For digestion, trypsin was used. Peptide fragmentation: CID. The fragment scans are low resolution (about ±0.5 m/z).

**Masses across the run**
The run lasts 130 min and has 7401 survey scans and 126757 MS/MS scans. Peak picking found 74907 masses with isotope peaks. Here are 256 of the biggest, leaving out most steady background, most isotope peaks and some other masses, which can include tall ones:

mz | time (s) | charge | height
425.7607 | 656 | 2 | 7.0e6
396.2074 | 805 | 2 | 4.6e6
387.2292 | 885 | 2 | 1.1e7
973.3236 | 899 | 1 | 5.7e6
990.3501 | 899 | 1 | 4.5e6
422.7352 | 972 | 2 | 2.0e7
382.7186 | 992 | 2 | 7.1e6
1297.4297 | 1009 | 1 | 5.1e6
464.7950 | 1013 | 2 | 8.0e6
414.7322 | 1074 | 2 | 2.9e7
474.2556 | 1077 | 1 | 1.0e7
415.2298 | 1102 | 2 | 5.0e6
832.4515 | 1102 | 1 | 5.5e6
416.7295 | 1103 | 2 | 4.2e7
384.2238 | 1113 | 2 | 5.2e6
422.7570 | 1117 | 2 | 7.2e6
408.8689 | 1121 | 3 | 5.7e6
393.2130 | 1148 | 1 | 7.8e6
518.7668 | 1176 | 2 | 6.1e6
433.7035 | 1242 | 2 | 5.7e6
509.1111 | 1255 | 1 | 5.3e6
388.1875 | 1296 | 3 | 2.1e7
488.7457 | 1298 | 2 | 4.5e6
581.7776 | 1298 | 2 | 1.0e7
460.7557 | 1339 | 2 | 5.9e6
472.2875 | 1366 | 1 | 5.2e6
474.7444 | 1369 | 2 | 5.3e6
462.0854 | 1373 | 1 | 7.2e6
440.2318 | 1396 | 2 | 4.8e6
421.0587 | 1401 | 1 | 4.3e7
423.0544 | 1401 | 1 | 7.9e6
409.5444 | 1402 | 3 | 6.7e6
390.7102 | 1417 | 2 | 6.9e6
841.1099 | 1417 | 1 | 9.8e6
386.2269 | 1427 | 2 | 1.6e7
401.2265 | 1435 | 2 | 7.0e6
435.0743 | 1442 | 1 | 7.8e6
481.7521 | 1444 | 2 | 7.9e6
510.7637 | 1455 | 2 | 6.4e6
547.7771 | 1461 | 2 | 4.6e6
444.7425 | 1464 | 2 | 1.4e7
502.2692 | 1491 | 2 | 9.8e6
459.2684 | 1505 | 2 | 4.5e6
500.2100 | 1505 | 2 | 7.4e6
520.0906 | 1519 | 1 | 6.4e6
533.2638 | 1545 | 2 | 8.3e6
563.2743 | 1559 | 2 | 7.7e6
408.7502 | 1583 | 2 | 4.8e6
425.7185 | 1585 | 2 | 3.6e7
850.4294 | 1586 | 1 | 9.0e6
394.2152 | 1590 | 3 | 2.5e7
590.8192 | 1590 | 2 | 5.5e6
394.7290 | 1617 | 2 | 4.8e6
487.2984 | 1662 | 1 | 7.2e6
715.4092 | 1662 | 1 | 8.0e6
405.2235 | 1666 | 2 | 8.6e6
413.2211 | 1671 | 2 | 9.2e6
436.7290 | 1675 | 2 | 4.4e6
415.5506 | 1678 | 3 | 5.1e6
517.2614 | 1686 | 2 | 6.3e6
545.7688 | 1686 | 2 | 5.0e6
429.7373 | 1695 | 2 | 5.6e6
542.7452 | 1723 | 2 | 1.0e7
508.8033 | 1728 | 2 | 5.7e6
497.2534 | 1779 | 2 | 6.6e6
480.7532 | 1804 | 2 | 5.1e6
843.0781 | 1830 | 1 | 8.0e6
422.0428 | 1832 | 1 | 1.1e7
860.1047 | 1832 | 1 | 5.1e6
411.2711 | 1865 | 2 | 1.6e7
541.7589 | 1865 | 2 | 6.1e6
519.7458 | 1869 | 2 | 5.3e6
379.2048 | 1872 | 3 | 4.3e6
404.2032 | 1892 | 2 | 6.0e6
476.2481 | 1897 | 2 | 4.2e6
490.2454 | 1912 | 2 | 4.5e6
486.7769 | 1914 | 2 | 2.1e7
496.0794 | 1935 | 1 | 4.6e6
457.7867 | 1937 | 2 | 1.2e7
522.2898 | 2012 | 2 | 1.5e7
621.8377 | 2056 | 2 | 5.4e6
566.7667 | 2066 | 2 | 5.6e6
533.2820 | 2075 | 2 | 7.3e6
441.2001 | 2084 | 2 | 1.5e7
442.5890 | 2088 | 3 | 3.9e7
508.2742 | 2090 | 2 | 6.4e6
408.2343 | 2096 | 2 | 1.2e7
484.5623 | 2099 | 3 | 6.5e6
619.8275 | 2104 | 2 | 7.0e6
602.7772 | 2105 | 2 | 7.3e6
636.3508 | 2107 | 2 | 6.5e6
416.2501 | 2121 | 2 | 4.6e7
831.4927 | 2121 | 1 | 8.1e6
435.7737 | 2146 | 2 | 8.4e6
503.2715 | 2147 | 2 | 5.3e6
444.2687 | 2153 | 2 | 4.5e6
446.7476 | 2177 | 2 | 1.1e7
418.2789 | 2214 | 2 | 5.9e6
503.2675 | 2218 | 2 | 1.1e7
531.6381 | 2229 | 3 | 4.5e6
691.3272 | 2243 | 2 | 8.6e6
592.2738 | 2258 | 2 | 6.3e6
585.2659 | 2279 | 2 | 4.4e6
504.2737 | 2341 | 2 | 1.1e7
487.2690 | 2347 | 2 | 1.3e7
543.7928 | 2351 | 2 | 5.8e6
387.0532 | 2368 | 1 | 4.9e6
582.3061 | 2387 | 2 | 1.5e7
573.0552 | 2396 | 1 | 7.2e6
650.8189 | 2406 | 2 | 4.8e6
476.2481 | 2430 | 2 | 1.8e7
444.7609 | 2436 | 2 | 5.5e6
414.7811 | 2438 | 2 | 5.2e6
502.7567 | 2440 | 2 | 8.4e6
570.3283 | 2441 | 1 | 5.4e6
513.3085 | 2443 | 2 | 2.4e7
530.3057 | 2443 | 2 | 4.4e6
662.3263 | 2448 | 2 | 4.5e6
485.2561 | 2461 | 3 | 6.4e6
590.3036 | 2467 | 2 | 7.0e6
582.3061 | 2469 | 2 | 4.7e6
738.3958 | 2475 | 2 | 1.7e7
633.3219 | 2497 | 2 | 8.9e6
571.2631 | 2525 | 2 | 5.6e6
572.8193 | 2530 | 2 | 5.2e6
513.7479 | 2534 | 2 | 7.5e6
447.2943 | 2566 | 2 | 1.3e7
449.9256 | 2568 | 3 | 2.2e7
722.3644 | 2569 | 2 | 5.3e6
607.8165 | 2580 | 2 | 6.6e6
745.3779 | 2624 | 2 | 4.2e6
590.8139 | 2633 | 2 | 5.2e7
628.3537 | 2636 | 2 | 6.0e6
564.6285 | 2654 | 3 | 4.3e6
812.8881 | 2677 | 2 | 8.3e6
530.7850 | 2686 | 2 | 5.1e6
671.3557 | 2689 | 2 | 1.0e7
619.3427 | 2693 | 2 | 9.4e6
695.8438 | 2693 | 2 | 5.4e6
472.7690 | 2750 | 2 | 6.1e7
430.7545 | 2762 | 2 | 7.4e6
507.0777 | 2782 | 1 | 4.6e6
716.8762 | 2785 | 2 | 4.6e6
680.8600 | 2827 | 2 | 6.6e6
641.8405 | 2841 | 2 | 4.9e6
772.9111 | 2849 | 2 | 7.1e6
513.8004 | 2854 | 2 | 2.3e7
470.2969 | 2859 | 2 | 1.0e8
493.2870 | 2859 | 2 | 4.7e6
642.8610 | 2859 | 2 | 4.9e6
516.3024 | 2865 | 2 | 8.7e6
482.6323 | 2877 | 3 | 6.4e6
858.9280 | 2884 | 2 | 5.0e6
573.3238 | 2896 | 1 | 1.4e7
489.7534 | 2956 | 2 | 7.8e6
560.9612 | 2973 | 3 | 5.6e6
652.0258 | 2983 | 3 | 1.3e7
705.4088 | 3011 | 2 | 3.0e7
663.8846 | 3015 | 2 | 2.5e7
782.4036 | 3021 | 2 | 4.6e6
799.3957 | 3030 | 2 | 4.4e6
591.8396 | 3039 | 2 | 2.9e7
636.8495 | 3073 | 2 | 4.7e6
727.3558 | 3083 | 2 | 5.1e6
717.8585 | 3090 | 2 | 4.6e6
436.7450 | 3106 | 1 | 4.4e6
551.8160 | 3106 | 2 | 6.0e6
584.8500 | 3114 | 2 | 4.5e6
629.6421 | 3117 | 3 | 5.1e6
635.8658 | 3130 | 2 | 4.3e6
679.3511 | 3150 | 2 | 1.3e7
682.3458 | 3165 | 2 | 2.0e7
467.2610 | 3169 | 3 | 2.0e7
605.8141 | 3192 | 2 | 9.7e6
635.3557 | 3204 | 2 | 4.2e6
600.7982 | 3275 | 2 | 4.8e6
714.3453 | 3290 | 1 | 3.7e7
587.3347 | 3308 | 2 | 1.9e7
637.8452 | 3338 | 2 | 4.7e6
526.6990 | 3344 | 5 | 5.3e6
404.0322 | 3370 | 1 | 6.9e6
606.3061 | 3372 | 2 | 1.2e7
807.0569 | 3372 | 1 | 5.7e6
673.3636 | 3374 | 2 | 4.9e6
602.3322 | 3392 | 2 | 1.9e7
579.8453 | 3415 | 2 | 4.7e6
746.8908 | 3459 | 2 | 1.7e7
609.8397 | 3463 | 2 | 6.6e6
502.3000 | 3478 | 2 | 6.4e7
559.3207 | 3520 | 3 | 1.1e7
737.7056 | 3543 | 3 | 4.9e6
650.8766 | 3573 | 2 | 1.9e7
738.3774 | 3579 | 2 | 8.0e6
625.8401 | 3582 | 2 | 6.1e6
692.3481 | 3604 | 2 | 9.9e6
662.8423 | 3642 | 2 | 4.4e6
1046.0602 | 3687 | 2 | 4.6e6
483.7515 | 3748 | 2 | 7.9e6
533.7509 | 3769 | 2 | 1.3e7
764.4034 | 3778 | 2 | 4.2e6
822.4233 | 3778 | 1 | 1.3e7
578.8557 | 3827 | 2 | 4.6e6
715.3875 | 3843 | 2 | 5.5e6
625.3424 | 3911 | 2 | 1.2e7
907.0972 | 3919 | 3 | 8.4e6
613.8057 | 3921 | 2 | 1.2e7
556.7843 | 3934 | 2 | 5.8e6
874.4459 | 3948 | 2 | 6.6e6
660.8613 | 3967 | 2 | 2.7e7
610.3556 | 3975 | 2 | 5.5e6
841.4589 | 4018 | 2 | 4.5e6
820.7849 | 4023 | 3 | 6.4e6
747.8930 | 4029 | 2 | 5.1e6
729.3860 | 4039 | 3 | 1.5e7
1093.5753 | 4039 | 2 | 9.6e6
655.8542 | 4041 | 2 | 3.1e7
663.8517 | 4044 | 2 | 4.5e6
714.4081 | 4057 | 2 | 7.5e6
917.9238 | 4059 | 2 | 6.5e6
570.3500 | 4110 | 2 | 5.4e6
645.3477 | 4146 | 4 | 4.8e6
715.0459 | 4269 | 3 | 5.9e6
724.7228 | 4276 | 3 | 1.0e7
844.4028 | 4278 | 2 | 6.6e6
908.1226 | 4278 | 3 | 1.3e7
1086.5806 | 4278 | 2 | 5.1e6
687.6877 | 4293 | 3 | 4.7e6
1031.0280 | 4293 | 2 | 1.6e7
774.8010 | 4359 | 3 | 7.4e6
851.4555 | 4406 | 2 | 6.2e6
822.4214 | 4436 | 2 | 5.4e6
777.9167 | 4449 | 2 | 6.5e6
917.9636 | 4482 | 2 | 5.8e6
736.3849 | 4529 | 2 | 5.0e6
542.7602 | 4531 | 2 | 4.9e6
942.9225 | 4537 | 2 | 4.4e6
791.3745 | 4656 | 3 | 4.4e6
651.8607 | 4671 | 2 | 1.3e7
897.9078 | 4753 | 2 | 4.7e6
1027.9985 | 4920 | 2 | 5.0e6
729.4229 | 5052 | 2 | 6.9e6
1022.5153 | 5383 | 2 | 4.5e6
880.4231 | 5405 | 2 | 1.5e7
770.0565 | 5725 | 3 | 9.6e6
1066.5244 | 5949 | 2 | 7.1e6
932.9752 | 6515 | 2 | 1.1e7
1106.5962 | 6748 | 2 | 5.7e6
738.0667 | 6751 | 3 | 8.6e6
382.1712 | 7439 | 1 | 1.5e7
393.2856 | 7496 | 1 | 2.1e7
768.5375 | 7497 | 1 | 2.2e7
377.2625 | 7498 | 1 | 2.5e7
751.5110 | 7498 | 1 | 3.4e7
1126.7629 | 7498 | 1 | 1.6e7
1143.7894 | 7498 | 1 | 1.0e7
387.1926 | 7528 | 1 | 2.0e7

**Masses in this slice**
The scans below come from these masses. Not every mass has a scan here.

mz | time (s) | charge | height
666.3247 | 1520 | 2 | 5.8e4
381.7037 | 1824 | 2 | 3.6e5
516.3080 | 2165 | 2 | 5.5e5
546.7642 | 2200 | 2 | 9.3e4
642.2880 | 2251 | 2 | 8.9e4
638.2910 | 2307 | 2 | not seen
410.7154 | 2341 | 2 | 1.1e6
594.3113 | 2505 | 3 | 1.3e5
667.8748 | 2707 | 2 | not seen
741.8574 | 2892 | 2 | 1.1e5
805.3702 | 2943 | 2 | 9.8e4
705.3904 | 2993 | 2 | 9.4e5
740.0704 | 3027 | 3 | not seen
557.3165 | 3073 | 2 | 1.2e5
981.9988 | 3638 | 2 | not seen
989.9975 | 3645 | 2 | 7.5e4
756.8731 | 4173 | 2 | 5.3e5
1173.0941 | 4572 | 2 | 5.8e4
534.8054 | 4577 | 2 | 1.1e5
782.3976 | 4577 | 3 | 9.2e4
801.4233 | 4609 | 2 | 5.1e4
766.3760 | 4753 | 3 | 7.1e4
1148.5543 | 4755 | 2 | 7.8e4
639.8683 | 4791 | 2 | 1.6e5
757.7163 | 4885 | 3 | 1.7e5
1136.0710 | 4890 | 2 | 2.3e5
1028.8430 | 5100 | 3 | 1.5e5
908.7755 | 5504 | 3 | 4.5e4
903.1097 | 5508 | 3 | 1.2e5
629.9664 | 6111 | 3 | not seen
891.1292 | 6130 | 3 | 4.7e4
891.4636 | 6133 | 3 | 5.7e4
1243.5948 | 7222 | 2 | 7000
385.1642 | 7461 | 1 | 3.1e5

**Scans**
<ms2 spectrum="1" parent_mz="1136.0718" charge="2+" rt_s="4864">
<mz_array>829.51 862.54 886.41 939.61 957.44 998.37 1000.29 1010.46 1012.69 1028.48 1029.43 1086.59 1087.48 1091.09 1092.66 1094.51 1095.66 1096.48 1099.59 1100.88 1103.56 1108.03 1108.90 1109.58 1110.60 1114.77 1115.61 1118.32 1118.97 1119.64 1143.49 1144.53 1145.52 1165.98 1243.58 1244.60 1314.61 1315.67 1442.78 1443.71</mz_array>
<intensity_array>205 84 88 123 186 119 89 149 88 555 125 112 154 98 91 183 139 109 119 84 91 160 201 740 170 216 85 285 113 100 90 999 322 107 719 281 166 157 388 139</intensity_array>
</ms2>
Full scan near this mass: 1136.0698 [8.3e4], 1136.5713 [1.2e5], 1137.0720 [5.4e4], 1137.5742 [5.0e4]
Call: DTLDLSALGAAVPNAAELSAEDK
ID confidence: 90%
Fragment ions:
b8 829.51
b9 886.41
b10 957.44
b11-H2O 1010.46
b11 1028.48
a12 1099.59
b12-H2O 1109.58
b12-H2O M+1 1110.60
y11 1144.53
y11 M+1 1145.52
y12 1243.58
y12 M+1 1244.60
y13 1314.61
y13 M+1 1315.67
y15 1442.78
y15 M+1 1443.71

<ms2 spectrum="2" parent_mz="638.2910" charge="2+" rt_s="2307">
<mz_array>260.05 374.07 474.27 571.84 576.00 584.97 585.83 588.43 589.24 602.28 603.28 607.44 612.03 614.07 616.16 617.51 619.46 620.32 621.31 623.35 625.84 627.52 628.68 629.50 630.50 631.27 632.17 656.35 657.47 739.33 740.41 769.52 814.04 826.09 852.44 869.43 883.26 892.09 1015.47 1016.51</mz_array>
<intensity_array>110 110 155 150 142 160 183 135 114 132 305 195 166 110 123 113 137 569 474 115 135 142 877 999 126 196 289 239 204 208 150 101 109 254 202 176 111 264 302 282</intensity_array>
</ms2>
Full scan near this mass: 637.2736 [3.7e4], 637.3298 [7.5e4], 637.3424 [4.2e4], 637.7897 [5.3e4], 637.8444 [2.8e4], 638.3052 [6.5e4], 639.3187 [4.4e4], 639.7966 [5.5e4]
Call: MQYLYDEQGK via the M+1 peak
ID confidence: 99%
Fragment ions:
b2 260.05
precursor-H2O^2 628.68
y6 739.33
y7 852.44
y8 1015.47

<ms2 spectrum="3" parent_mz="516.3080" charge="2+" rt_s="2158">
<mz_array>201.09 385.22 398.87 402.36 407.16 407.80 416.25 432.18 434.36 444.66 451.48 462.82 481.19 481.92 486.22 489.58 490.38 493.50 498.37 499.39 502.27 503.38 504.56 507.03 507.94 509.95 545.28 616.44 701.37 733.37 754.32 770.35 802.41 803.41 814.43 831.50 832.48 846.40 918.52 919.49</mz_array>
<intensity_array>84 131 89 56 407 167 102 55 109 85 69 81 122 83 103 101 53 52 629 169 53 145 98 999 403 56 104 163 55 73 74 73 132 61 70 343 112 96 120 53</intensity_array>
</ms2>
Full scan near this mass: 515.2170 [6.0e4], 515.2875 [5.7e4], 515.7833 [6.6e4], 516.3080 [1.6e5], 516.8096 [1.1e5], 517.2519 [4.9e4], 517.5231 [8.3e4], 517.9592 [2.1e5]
Call: ISSQLTAIAK
ID confidence: 99%
Fragment ions:
b2 201.09
y4-NH3 385.22
y4 402.36
b4 416.25
y5-NH3 486.22
y5 503.38
precursor-H2O^2 507.03
y6 616.44
b7 701.37
y8 831.50
y8 M+1 832.48
y9 918.52
y9 M+1 919.49

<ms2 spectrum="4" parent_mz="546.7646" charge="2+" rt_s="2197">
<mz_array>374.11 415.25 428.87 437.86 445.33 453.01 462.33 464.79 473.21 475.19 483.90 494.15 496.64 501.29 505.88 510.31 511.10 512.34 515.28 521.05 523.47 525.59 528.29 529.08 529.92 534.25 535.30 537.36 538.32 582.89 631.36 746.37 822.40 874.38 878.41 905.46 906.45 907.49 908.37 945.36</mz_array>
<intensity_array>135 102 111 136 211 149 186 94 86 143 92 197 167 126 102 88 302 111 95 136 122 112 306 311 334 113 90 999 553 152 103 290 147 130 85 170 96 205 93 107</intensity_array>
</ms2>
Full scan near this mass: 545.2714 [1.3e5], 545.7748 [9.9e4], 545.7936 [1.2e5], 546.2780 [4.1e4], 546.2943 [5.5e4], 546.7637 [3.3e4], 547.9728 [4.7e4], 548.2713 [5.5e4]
Call: FAQDWAAQR
ID confidence: 99%
Fragment ions:
y3 374.11
y7^2 437.86
y4 445.33
b4 462.33
y8^2 473.21
precursor-H2O^2 537.36
y5 631.36
y6 746.37
y7 874.38
y8 945.36

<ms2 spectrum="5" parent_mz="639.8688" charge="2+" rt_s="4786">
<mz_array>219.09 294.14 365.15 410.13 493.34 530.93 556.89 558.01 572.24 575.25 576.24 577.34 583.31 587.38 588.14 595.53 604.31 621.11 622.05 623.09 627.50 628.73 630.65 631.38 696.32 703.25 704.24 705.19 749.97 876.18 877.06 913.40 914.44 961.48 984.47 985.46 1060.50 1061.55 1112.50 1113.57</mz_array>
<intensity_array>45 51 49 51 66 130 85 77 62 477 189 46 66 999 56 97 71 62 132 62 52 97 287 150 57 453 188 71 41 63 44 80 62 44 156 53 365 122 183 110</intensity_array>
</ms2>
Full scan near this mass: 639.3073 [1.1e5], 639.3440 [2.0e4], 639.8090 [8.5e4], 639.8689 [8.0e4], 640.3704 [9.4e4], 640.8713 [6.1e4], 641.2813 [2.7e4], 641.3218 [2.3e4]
Call: ILLGSVTNYVLS
ID confidence: 80%
Other candidates: none of these - 20%
Fragment ions:
y2 219.09
b6 583.31
y5 595.53
precursor-H2O^2 630.65
y6 696.32
b9 961.48
b10 1060.50
b10 M+1 1061.55

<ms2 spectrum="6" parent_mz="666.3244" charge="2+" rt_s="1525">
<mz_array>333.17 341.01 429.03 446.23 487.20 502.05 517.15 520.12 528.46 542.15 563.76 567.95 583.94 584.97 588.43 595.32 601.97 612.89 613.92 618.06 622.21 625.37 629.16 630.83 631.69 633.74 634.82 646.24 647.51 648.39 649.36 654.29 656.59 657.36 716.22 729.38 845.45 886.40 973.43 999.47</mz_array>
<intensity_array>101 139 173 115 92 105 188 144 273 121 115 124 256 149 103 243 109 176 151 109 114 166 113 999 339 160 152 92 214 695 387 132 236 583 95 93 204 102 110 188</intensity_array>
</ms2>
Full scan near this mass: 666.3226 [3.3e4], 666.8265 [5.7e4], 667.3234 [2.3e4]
Call: AASEQEQAALDAK
ID confidence: 99%
Fragment ions:
y3 333.17
b4-H2O 341.01
y4 446.23
b5 487.20
y5 517.15
y6 588.43
y11^2 595.32
y12^2 630.83
precursor-H2O^2 657.36
y7 716.22
y8 845.45
b9 886.40
y9 973.43
b10 999.47

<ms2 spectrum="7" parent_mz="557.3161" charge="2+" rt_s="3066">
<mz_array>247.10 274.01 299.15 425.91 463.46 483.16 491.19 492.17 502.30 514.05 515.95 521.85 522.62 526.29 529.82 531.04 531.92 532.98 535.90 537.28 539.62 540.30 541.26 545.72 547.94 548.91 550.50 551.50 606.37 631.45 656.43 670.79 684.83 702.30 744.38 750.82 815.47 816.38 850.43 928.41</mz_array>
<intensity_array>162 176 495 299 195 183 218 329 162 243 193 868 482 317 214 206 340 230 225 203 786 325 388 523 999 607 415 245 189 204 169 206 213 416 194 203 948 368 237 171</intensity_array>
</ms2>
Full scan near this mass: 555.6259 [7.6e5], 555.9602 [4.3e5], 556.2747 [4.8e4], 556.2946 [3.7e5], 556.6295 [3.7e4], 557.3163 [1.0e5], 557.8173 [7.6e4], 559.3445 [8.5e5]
Call: NAILAEDLVR
ID confidence: 99%
Fragment ions:
y2 274.01
b3 299.15
b5 483.16
y4 502.30
precursor-H2O^2 547.94
y5 631.45
y6 702.30
y7 815.47
y7 M+1 816.38
y8 928.41

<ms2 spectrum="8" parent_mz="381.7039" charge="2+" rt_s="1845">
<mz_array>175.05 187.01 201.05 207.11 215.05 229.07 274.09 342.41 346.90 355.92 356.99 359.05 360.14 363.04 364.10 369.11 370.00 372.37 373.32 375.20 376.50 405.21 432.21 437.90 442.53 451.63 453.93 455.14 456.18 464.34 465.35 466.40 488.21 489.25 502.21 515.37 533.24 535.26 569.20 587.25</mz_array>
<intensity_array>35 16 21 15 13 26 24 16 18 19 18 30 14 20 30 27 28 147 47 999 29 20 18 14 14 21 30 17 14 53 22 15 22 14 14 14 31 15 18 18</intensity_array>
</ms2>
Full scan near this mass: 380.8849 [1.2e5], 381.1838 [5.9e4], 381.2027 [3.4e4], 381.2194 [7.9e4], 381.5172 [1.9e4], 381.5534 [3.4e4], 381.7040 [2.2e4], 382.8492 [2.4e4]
Call: no reliable match

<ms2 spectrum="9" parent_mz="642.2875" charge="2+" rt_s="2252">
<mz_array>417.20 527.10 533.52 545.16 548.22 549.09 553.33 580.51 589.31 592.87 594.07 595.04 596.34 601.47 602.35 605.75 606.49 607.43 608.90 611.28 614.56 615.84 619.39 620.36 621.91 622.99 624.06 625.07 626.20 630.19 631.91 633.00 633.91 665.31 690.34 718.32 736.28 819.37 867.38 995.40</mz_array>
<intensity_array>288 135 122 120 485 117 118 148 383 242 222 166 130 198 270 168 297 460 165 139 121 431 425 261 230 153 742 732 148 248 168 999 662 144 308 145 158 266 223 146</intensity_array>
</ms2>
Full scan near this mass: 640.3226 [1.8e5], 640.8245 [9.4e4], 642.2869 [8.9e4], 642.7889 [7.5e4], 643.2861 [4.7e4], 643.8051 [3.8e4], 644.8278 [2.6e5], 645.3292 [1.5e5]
Call: STEFEAAMQNR
ID confidence: 99%
Fragment ions:
y3 417.20
y4 548.22
y4 M+1 549.09
y5 619.39
precursor-H2O^2 633.00
b6 665.31
y6 690.34
b7-H2O 718.32
b7 736.28
y7 819.37
b8 867.38
b9 995.40

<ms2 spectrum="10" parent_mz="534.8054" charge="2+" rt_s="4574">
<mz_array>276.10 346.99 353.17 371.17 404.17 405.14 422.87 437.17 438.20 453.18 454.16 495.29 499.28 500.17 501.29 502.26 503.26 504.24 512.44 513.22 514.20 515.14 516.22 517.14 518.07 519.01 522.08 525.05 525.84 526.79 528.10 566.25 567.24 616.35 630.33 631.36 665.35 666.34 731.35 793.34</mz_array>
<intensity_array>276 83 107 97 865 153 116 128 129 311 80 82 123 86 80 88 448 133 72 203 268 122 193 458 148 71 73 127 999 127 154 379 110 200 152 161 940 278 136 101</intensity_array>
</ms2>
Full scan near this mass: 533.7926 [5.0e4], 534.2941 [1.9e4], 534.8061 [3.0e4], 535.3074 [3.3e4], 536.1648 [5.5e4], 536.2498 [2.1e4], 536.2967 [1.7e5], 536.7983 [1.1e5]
Call: [Gln->pyro-Glu]-QLLDLVQTR
ID confidence: 99%
Fragment ions:
y2 276.10
y3 404.17
y3 M+1 405.14
y7^2 422.87
b4 453.18
b4 M+1 454.16
y4 503.26
y4 M+1 504.24
precursor-H2O^2 525.84
b5 566.25
b5 M+1 567.24
y5 616.35
b6 665.35
b6 M+1 666.34
y6 731.35
b7 793.34

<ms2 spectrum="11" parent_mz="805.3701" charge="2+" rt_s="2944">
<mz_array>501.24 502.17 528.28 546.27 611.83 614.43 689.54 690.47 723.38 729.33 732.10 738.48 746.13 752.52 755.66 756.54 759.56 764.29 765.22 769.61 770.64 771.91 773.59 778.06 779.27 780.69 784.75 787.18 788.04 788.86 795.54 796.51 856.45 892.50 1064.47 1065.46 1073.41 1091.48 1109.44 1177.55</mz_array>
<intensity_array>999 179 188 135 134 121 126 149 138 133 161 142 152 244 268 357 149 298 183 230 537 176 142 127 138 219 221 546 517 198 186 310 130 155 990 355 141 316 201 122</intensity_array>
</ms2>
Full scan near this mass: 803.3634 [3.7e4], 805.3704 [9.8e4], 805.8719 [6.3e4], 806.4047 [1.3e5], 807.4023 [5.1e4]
Call: EDTSIN[Deamidated]GYDIPAGTR
ID confidence: 90%
Fragment ions:
y5 501.24
y5 M+1 502.17
b5-H2O 528.28
b5 546.27
y6 614.43
y7 729.33
precursor-H2O^2 796.51
y8 892.50
y10 1064.47
y10 M+1 1065.46
b10-H2O 1091.48
b10 1109.44
y11 1177.55

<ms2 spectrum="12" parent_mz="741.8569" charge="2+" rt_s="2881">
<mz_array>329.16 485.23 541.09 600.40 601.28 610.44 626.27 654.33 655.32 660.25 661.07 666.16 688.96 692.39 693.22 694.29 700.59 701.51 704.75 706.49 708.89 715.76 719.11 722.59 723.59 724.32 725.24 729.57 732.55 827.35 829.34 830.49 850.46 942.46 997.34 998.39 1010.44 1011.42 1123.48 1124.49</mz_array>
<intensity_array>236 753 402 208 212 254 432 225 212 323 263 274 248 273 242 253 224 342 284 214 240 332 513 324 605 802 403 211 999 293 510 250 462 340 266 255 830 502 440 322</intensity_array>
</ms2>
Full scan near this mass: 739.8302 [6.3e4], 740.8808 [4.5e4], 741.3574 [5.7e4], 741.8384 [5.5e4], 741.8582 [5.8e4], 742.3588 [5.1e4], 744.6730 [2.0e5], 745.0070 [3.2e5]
Call: STGILC[Carbamidomethyl]SYDPNVR via the M+1 peak
ID confidence: 99%
Fragment ions:
y4 485.23
y5 600.40
y12-H2O^2 688.96
precursor-H2O^2 732.55
y7 850.46
b9 997.34
y8 1010.44
y8 M+1 1011.42
y9 1123.48
y9 M+1 1124.49

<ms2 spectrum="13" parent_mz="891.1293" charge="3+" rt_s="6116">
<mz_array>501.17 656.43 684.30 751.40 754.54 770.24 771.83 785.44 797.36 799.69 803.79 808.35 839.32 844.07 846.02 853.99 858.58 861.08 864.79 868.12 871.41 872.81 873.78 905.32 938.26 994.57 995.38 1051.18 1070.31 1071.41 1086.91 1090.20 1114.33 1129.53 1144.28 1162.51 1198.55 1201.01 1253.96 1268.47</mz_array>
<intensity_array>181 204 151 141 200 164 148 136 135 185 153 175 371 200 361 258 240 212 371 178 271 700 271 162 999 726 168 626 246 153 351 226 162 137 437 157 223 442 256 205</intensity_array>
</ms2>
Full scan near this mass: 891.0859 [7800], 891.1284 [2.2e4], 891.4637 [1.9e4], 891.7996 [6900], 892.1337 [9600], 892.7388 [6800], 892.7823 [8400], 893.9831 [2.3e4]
Call: GVDLDALLDMSTEDLVQLFPARPR
ID confidence: 90%
Fragment ions:
y11^2 or a7 656.43
b7 684.30
y13^2 771.83
b8 797.36
y22^3 839.32
y16^2 938.26
y17^2 994.57
y18^2 1051.18
y19^2 or b20^2 1086.91
y20^2 1144.28
y21^2 or b22^2 1201.01

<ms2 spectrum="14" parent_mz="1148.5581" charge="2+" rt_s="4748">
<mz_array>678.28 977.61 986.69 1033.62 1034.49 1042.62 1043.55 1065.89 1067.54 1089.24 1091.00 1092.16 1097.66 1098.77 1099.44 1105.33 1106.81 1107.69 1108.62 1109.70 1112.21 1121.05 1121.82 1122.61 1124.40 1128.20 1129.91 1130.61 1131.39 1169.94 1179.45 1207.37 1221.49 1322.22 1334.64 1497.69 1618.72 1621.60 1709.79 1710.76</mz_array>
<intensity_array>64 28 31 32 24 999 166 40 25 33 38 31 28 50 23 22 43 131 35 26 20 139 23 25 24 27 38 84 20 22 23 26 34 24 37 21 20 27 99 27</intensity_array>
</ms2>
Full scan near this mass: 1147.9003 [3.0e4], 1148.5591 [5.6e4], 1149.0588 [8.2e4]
Call: LVPYNPDYLDESVLWTESR
ID confidence: 99%
Fragment ions:
y5 678.28
y8 977.61
y17^2 1042.62
y10 1221.49
y11 1334.64
y12 1497.69
b14 1618.72
y14 1709.79
y14 M+1 1710.76

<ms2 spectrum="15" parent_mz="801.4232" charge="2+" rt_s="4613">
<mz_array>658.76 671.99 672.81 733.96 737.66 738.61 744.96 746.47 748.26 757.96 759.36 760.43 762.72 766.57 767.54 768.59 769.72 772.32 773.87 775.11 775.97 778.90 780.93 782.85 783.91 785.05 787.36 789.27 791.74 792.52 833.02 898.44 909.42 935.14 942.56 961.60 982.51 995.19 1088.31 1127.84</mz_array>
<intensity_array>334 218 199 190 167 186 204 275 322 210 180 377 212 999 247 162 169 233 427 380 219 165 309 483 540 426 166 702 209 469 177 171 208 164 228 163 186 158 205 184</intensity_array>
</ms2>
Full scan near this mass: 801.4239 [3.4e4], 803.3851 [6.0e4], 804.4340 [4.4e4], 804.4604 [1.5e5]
Call: EVDMAIVADLGALQR via the M+1 peak
ID confidence: 25%
Other candidates: M[Oxidation]EVRERIQAQLGR - 10%; none of these - 65%
Fragment ions for the leading candidate:
y7 772.32
precursor-H2O^2 791.74
y9 942.56

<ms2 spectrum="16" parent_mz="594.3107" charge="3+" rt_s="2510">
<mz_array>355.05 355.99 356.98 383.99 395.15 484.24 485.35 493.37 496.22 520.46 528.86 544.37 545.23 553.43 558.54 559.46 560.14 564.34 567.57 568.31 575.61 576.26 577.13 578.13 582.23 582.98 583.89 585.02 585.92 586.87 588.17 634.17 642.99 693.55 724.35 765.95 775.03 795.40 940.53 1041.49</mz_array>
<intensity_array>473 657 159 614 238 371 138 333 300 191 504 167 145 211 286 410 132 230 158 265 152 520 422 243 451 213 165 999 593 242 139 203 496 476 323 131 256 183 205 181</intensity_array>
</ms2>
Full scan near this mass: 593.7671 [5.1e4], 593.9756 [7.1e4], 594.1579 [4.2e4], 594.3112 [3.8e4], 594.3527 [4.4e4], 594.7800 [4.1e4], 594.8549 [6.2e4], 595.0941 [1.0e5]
Call: FANRPAVASAADITYGR via the M+1 peak
ID confidence: 55%
Other candidates: none of these - 45%
Fragment ions:
y3 395.15
b10^2 493.37
y4 496.22
b11^2 528.86
y11-H2O^2 553.43
b5-H2O 568.31
precursor-H2O^3 588.17
b13^2 642.99
b14^2 693.55
y6 724.35
b15-H2O^2 765.95
b15^2 775.03
y7 795.40

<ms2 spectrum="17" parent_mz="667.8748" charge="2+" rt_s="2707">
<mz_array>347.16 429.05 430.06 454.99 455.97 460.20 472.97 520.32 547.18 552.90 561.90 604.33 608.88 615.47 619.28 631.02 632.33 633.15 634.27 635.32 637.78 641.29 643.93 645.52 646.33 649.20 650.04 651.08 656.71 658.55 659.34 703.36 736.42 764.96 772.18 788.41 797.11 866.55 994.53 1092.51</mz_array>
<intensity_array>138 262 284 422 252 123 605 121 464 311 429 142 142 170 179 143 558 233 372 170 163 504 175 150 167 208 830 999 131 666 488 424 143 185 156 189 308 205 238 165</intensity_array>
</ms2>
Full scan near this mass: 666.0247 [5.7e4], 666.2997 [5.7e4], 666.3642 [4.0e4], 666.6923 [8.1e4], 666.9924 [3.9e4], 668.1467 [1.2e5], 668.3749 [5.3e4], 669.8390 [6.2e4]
Call: VLQQYGVSITAR
ID confidence: 99%
Fragment ions:
y3 347.16
y4 460.20
y5 547.18
y10^2 561.90
a5 604.33
b5 632.33
b5 M+1 633.15
y6 646.33
precursor-H2O^2 658.55
y7 703.36
b7 788.41
y8 866.55
y9 994.53

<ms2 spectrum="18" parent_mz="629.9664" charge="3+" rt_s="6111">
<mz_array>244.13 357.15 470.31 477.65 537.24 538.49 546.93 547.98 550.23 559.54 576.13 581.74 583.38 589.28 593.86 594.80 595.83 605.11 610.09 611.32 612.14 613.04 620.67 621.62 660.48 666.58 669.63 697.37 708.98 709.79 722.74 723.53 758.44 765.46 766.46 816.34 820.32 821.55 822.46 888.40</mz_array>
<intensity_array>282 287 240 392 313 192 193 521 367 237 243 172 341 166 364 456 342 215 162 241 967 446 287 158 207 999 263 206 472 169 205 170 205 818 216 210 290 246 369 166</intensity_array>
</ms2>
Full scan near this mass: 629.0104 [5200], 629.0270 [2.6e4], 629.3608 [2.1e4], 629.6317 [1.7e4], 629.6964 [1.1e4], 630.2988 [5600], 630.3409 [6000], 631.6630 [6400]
Call: YDTPEDVLQEFFDLR via the M+1 peak
ID confidence: 55%
Other candidates: none of these - 45%
Fragment ions:
y7^2 477.65
y4 550.23
b11-H2O^2 660.48
b11^2 669.63
y5 697.37
b7 820.32

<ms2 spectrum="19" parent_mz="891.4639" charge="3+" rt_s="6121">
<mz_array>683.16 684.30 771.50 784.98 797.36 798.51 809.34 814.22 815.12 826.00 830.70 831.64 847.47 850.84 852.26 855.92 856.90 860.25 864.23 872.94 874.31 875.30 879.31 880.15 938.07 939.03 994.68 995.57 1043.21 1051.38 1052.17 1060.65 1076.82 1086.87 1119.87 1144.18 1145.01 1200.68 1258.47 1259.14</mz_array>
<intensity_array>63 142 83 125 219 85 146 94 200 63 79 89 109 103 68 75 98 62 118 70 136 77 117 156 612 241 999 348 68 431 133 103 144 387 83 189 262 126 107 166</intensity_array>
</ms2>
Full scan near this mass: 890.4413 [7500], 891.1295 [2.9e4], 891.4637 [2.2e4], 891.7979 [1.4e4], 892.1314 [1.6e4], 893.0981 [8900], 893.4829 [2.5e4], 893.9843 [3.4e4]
Call: GVDLDALLDMSTEDLVQLFPARPR via the M+1 peak
ID confidence: 90%
Fragment ions:
b7 684.30
y13^2 771.50
b8 797.36
b8 M+1 798.51
y14^2 815.12
y16^2 938.07
y17^2 994.68
y18^2 1051.38
y19^2 1086.87
y20^2 1144.18
y21^2 or b22^2 1200.68
y22^2 1258.47

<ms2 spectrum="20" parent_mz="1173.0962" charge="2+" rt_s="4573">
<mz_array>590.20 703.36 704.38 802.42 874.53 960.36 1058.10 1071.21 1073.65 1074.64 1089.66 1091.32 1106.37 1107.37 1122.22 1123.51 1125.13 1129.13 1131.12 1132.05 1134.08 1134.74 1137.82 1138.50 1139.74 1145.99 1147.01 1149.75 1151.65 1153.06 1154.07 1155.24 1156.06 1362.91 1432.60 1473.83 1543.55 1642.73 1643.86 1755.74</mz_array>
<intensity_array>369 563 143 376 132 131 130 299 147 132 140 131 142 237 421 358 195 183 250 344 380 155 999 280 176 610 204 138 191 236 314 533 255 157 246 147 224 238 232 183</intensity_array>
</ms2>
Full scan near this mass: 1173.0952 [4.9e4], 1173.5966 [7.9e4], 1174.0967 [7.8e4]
Call: IAEDLQDQTEESALVISGITGR
ID confidence: 60%
Other candidates: none of these - 40%
Fragment ions:
y6 590.20
y7 703.36
y7 M+1 704.38
y8 802.42
y11 1073.65
y14 1432.60
b14 1543.55
b15 1642.73
b15 M+1 1643.86
b16 1755.74

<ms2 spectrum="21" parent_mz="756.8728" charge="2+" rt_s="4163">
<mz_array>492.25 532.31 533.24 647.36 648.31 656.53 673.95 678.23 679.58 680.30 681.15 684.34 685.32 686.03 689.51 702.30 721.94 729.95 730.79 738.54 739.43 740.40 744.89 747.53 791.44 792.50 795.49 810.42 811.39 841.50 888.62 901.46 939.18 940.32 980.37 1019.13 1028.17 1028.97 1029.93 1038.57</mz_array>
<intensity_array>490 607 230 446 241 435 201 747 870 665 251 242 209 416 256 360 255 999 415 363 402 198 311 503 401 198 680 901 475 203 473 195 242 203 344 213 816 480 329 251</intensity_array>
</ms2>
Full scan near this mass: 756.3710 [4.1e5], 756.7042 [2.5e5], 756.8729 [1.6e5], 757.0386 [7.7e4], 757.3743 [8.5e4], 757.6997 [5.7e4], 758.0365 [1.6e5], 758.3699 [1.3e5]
Call: SLSGEDIYDPFLR via the M+1 peak
ID confidence: 90%
Fragment ions:
y4 532.31
y4 M+1 533.24
y5 647.36
y5 M+1 648.31
y11^2 656.53
b7-H2O 684.34
b7 702.30
precursor-H2O^2 747.53
y6 810.42
y6 M+1 811.39
b9 980.37
y8 1038.57

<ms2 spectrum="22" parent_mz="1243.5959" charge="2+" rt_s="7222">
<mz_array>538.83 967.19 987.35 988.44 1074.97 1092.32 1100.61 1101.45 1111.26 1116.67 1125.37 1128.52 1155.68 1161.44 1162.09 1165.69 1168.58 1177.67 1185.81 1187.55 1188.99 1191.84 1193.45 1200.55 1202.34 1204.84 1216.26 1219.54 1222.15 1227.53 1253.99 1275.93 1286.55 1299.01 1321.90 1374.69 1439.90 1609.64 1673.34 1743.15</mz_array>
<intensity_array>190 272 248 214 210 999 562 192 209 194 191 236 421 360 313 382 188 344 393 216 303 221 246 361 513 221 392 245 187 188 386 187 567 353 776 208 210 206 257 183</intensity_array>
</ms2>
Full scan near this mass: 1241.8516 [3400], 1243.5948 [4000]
Call: DLLDASTVAEAISVISC[Carbamidomethyl]WYEDK via the M+1 peak
ID confidence: 50%
Other candidates: RTGGAEMLSPDTAGRQNGQGNNVR - 15%; none of these - 35%
Fragment ions for the leading candidate:
y7 987.35
y8 1100.61
y8 M+1 1101.45
y21^2 1185.81
y10 or b13 1286.55

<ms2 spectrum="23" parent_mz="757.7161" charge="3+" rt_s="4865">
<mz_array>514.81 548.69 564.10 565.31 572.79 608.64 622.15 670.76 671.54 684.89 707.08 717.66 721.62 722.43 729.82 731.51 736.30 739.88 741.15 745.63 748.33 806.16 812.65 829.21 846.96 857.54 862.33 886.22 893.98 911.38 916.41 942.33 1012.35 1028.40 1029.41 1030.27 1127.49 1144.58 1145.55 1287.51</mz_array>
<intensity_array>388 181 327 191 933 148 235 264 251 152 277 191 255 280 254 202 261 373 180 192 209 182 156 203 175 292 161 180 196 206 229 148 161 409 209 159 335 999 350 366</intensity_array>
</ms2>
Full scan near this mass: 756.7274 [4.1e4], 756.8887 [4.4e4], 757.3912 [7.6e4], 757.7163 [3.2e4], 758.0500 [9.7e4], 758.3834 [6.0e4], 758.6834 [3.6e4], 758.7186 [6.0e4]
Same neutral mass as scan 1, in a different charge state and at about the same time. The peaks in common include scan 1's b8, b9 and y11.
Call: DTLDLSALGAAVPNAAELSAEDK
ID confidence: 90%
Fragment ions:
b11^2 514.81
b12^2 564.10
y11^2 572.79
y12^2 622.15
y15^2 721.62
b16^2 741.15
b8 829.21
y18^2 857.54
y8 862.33
b9 886.22
y9-NH3 916.41
b11 or y21^2 1028.40
b12 1127.49
y11 1144.58
y11 M+1 1145.55

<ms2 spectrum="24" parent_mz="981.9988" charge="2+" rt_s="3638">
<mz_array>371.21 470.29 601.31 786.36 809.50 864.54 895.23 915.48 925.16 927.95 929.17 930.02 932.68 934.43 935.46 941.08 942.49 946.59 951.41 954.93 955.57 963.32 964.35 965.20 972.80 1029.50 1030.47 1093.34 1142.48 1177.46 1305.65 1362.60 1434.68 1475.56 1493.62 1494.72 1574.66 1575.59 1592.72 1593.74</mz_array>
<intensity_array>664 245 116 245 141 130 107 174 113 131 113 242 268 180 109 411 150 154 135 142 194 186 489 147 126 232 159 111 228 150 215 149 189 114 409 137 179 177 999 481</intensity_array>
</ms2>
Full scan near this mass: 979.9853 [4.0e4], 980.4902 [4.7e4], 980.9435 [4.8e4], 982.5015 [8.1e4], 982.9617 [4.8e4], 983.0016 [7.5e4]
Call: TQVTVEYLNEGGAMVPVR
ID confidence: 99%
Fragment ions:
y3 371.21
y4 470.29
y5 601.31
y8 786.36
y9 915.48
b8 934.43
b8 M+1 935.46
precursor-H2O^2 972.80
y10 1029.50
y11 1142.48
b10 1177.46
y12 1305.65
b13 1362.60
y13 1434.68
b14-H2O 1475.56
b14 1493.62
b14 M+1 1494.72
b15-H2O 1574.66
b15-H2O M+1 1575.59
b15 1592.72
b15 M+1 1593.74

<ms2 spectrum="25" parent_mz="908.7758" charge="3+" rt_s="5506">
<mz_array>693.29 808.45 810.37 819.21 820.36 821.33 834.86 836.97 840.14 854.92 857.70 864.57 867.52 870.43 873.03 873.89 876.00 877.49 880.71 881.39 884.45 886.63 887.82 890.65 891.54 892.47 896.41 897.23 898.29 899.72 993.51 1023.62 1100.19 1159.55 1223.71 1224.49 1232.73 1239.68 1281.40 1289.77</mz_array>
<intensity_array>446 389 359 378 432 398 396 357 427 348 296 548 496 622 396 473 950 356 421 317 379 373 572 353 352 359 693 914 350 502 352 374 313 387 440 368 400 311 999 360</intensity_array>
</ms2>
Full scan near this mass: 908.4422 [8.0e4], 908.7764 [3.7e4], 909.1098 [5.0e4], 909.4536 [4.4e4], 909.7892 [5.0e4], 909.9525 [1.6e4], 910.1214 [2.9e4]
Call: VQTDESTGNILNLVM[Oxidation]VEADEGTMLK via the M+1 peak
ID confidence: 45%
Other candidates: VQTDESTGNILNLVMVEADEGTM[Oxidation]LK via the M+1 peak - 10%; none of these - 45%
Fragment ions for the leading candidate:
b13^2 693.29
y15^2 840.14
y8 864.57
y16^2 896.41
y9 993.51
b19^2 1023.62
b23^2 1232.73
y11 1239.68

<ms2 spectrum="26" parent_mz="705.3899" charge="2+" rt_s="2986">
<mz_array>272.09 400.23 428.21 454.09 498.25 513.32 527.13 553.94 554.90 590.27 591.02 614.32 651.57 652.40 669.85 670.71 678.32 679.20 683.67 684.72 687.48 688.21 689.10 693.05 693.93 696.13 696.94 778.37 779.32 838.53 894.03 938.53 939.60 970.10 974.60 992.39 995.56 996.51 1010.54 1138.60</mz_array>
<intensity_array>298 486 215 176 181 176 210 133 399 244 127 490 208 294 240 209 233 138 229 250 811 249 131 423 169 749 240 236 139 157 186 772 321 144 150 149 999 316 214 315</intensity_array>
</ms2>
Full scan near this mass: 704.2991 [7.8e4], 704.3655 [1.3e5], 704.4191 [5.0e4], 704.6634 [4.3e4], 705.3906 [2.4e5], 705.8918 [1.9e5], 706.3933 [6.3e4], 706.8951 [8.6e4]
Call: ETALGPNLTIQPR
ID confidence: 99%
Fragment ions:
y2 272.09
y3 400.23
y9^2 498.25
y4 513.32
y10^2 554.90
y11^2 590.27
y5 614.32
precursor-H2O^2 696.13
b8-H2O 778.37
b8-H2O M+1 779.32
y8 938.53
y8 M+1 939.60
y9 995.56
y9 M+1 996.51
b10 1010.54
b11 1138.60

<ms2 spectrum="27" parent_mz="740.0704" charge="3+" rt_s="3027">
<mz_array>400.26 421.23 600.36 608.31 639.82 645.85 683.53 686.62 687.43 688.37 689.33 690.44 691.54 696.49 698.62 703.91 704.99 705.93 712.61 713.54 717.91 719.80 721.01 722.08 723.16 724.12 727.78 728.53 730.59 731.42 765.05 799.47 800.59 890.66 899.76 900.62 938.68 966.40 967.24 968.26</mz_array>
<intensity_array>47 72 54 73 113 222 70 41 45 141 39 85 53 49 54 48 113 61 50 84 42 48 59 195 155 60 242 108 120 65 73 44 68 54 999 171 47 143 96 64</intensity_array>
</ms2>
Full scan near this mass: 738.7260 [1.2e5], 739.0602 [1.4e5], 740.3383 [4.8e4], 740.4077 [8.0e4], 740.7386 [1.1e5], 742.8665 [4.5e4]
Call: AVLHPTAPLFDQEAQSLKPR
ID confidence: 99%
Fragment ions:
b4 421.23
b12^2 or y17^3 645.85
b7 690.44
y13^2 765.05
y7 799.47
y14^2 800.59
y16^2 899.76

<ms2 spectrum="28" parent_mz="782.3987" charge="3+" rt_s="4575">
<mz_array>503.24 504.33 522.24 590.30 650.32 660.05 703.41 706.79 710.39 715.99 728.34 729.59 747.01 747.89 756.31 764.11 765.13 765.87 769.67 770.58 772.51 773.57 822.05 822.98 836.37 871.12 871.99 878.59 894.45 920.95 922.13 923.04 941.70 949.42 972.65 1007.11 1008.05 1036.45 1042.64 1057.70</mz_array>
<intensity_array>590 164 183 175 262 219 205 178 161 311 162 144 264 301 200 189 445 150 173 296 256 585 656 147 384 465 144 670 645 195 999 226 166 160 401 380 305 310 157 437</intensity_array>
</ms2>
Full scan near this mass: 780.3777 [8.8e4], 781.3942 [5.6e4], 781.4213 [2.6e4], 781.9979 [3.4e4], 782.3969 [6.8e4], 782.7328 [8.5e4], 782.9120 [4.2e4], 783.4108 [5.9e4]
Call: IAEDLQDQTEESALVISGITGR
ID confidence: 60%
Other candidates: none of these - 40%
Fragment ions:
y5 503.24
y5 M+1 504.33
y6 590.30
y7 703.41
b13-H2O^2 706.79
b13^2 715.99
b15^2 822.05
b16^2 878.59
b17^2 922.13
b18-H2O^2 941.70
b19^2 1007.11
b20^2 1057.70

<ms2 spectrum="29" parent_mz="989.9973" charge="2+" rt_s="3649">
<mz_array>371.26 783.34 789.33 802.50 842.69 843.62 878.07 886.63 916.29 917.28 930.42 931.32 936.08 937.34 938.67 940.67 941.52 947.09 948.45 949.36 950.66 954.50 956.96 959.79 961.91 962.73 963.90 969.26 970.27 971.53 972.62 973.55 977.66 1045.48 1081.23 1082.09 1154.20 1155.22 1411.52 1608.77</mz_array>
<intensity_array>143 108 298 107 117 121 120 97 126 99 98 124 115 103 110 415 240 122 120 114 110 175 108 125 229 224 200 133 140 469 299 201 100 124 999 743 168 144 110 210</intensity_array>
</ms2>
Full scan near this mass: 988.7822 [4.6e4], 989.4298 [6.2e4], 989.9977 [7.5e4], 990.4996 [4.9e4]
Against scan 24, the neutral mass is about 16.00 Da heavier. Recurring here: that scan's y3. Shifted by that mass: that scan's b15 to 1608.77, y8 to 802.50, y9 to 931.32, y10 to 1045.48.
Call: TQVTVEYLNEGGAM[Oxidation]VPVR
ID confidence: 60%
Other candidates: none of these - 40%
Fragment ions:
y3 371.26
y8 802.50
b8-H2O 916.29
y9 931.32
y10 1045.48
b15 1608.77

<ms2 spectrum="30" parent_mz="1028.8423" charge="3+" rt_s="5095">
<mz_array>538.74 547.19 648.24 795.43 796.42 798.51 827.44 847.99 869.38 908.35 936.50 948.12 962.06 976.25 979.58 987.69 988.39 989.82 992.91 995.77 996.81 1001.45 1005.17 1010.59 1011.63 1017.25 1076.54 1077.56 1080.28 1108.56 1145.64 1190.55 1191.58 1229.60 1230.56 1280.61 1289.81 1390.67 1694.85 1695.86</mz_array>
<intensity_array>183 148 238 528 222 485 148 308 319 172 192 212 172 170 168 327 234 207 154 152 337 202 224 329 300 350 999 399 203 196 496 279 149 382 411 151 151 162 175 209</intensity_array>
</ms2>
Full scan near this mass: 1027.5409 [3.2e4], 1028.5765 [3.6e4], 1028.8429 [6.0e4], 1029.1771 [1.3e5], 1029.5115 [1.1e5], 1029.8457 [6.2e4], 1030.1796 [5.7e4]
Call: LFTGFSTDPTTADQLVEANPAIFTGSEVR
ID confidence: 90%
Fragment ions:
y10^2 538.74
y5 547.19
y6 648.24
y7 795.43
y7 M+1 796.42
b15^2 798.51
b16^2 847.99
b8 869.38
y8 908.35
b18^2 948.12
y9 979.58
b19^2 1005.17
y10 1076.54
y10 M+1 1077.56
b21-H2O^2 1080.28
y21^2 1108.56
b22^2 1145.64
y11 1190.55
y11 M+1 1191.58
y13 1390.67
b16 1694.85
b16 M+1 1695.86

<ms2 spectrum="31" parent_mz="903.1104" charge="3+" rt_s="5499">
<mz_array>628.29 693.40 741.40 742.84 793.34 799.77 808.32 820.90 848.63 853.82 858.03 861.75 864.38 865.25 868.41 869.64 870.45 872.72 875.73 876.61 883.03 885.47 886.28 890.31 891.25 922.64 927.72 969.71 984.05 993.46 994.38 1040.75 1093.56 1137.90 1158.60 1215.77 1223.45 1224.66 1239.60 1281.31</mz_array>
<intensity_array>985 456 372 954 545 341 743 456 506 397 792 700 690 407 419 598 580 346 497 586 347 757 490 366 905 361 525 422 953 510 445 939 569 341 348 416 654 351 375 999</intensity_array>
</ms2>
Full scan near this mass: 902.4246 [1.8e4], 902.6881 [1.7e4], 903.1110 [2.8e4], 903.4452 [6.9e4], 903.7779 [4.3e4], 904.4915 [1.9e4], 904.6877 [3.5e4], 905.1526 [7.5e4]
Call: VQTDESTGNILNLVMVEADEGTMLK
ID confidence: 60%
Other candidates: none of these - 40%
Fragment ions:
b13^2 693.40
b14^2 742.84
y7 793.34
b15^2 808.32
b16^2 858.03
y8 864.38
y8 M+1 865.25
b17^2 922.64
y9 993.46
b11 1158.60
y11 1223.45
b24^2 1281.31

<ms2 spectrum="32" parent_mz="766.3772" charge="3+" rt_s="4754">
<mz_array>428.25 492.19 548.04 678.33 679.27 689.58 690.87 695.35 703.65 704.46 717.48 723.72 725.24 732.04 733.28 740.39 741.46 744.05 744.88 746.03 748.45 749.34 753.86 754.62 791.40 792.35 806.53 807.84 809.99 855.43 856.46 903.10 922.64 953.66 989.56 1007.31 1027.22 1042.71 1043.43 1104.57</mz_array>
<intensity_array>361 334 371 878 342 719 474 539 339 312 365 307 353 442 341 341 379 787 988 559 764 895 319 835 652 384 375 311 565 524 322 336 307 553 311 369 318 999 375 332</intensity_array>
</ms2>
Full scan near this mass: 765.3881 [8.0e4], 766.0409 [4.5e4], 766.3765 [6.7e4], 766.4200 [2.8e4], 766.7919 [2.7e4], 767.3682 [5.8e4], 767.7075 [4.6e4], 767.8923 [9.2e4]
Call: LVPYNPDYLDESVLWTESR via the M+1 peak
ID confidence: 90%
Fragment ions:
y4 492.19
y5 678.33
y5 M+1 679.27
y12^2 749.34
y6 791.40
y6 M+1 792.35
b14^2 809.99
y14^2 855.43
b15^2 903.10
b16^2 953.66
y17^2 1042.71

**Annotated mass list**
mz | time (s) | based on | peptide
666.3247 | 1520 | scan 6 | AASEQEQAALDAK
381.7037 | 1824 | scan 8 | unlabelled
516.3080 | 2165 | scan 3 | ISSQLTAIAK
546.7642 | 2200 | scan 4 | FAQDWAAQR
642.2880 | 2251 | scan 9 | STEFEAAMQNR
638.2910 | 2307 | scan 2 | MQYLYDEQGK via the M+1 peak
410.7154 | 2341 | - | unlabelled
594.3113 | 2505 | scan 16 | FANRPAVASAADITYGR via the M+1 peak (uncertain)
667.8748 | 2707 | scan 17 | VLQQYGVSITAR
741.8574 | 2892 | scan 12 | STGILC[Carbamidomethyl]SYDPNVR via the M+1 peak
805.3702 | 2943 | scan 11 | EDTSIN[Deamidated]GYDIPAGTR
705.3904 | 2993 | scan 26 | ETALGPNLTIQPR
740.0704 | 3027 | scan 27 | AVLHPTAPLFDQEAQSLKPR
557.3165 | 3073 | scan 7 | NAILAEDLVR
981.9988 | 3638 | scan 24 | TQVTVEYLNEGGAMVPVR
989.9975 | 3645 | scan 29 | TQVTVEYLNEGGAM[Oxidation]VPVR (uncertain)
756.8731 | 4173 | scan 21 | SLSGEDIYDPFLR via the M+1 peak
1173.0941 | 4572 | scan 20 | IAEDLQDQTEESALVISGITGR (uncertain)
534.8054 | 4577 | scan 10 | [Gln->pyro-Glu]-QLLDLVQTR
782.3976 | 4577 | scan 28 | IAEDLQDQTEESALVISGITGR (uncertain)
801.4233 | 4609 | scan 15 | EVDMAIVADLGALQR via the M+1 peak (only a guess)
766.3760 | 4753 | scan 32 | LVPYNPDYLDESVLWTESR via the M+1 peak
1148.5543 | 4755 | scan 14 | LVPYNPDYLDESVLWTESR
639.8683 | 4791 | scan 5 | ILLGSVTNYVLS (uncertain)
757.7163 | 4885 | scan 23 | DTLDLSALGAAVPNAAELSAEDK
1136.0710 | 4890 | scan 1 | DTLDLSALGAAVPNAAELSAEDK
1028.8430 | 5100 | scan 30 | LFTGFSTDPTTADQLVEANPAIFTGSEVR
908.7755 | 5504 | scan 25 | VQTDESTGNILNLVM[Oxidation]VEADEGTMLK via the M+1 peak (only a guess)
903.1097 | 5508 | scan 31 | VQTDESTGNILNLVMVEADEGTMLK (uncertain)
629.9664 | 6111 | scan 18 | YDTPEDVLQEFFDLR via the M+1 peak (uncertain)
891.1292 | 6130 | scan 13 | GVDLDALLDMSTEDLVQLFPARPR
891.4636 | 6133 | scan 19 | GVDLDALLDMSTEDLVQLFPARPR via the M+1 peak
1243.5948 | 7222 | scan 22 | DLLDASTVAEAISVISC[Carbamidomethyl]WYEDK via the M+1 peak (uncertain)
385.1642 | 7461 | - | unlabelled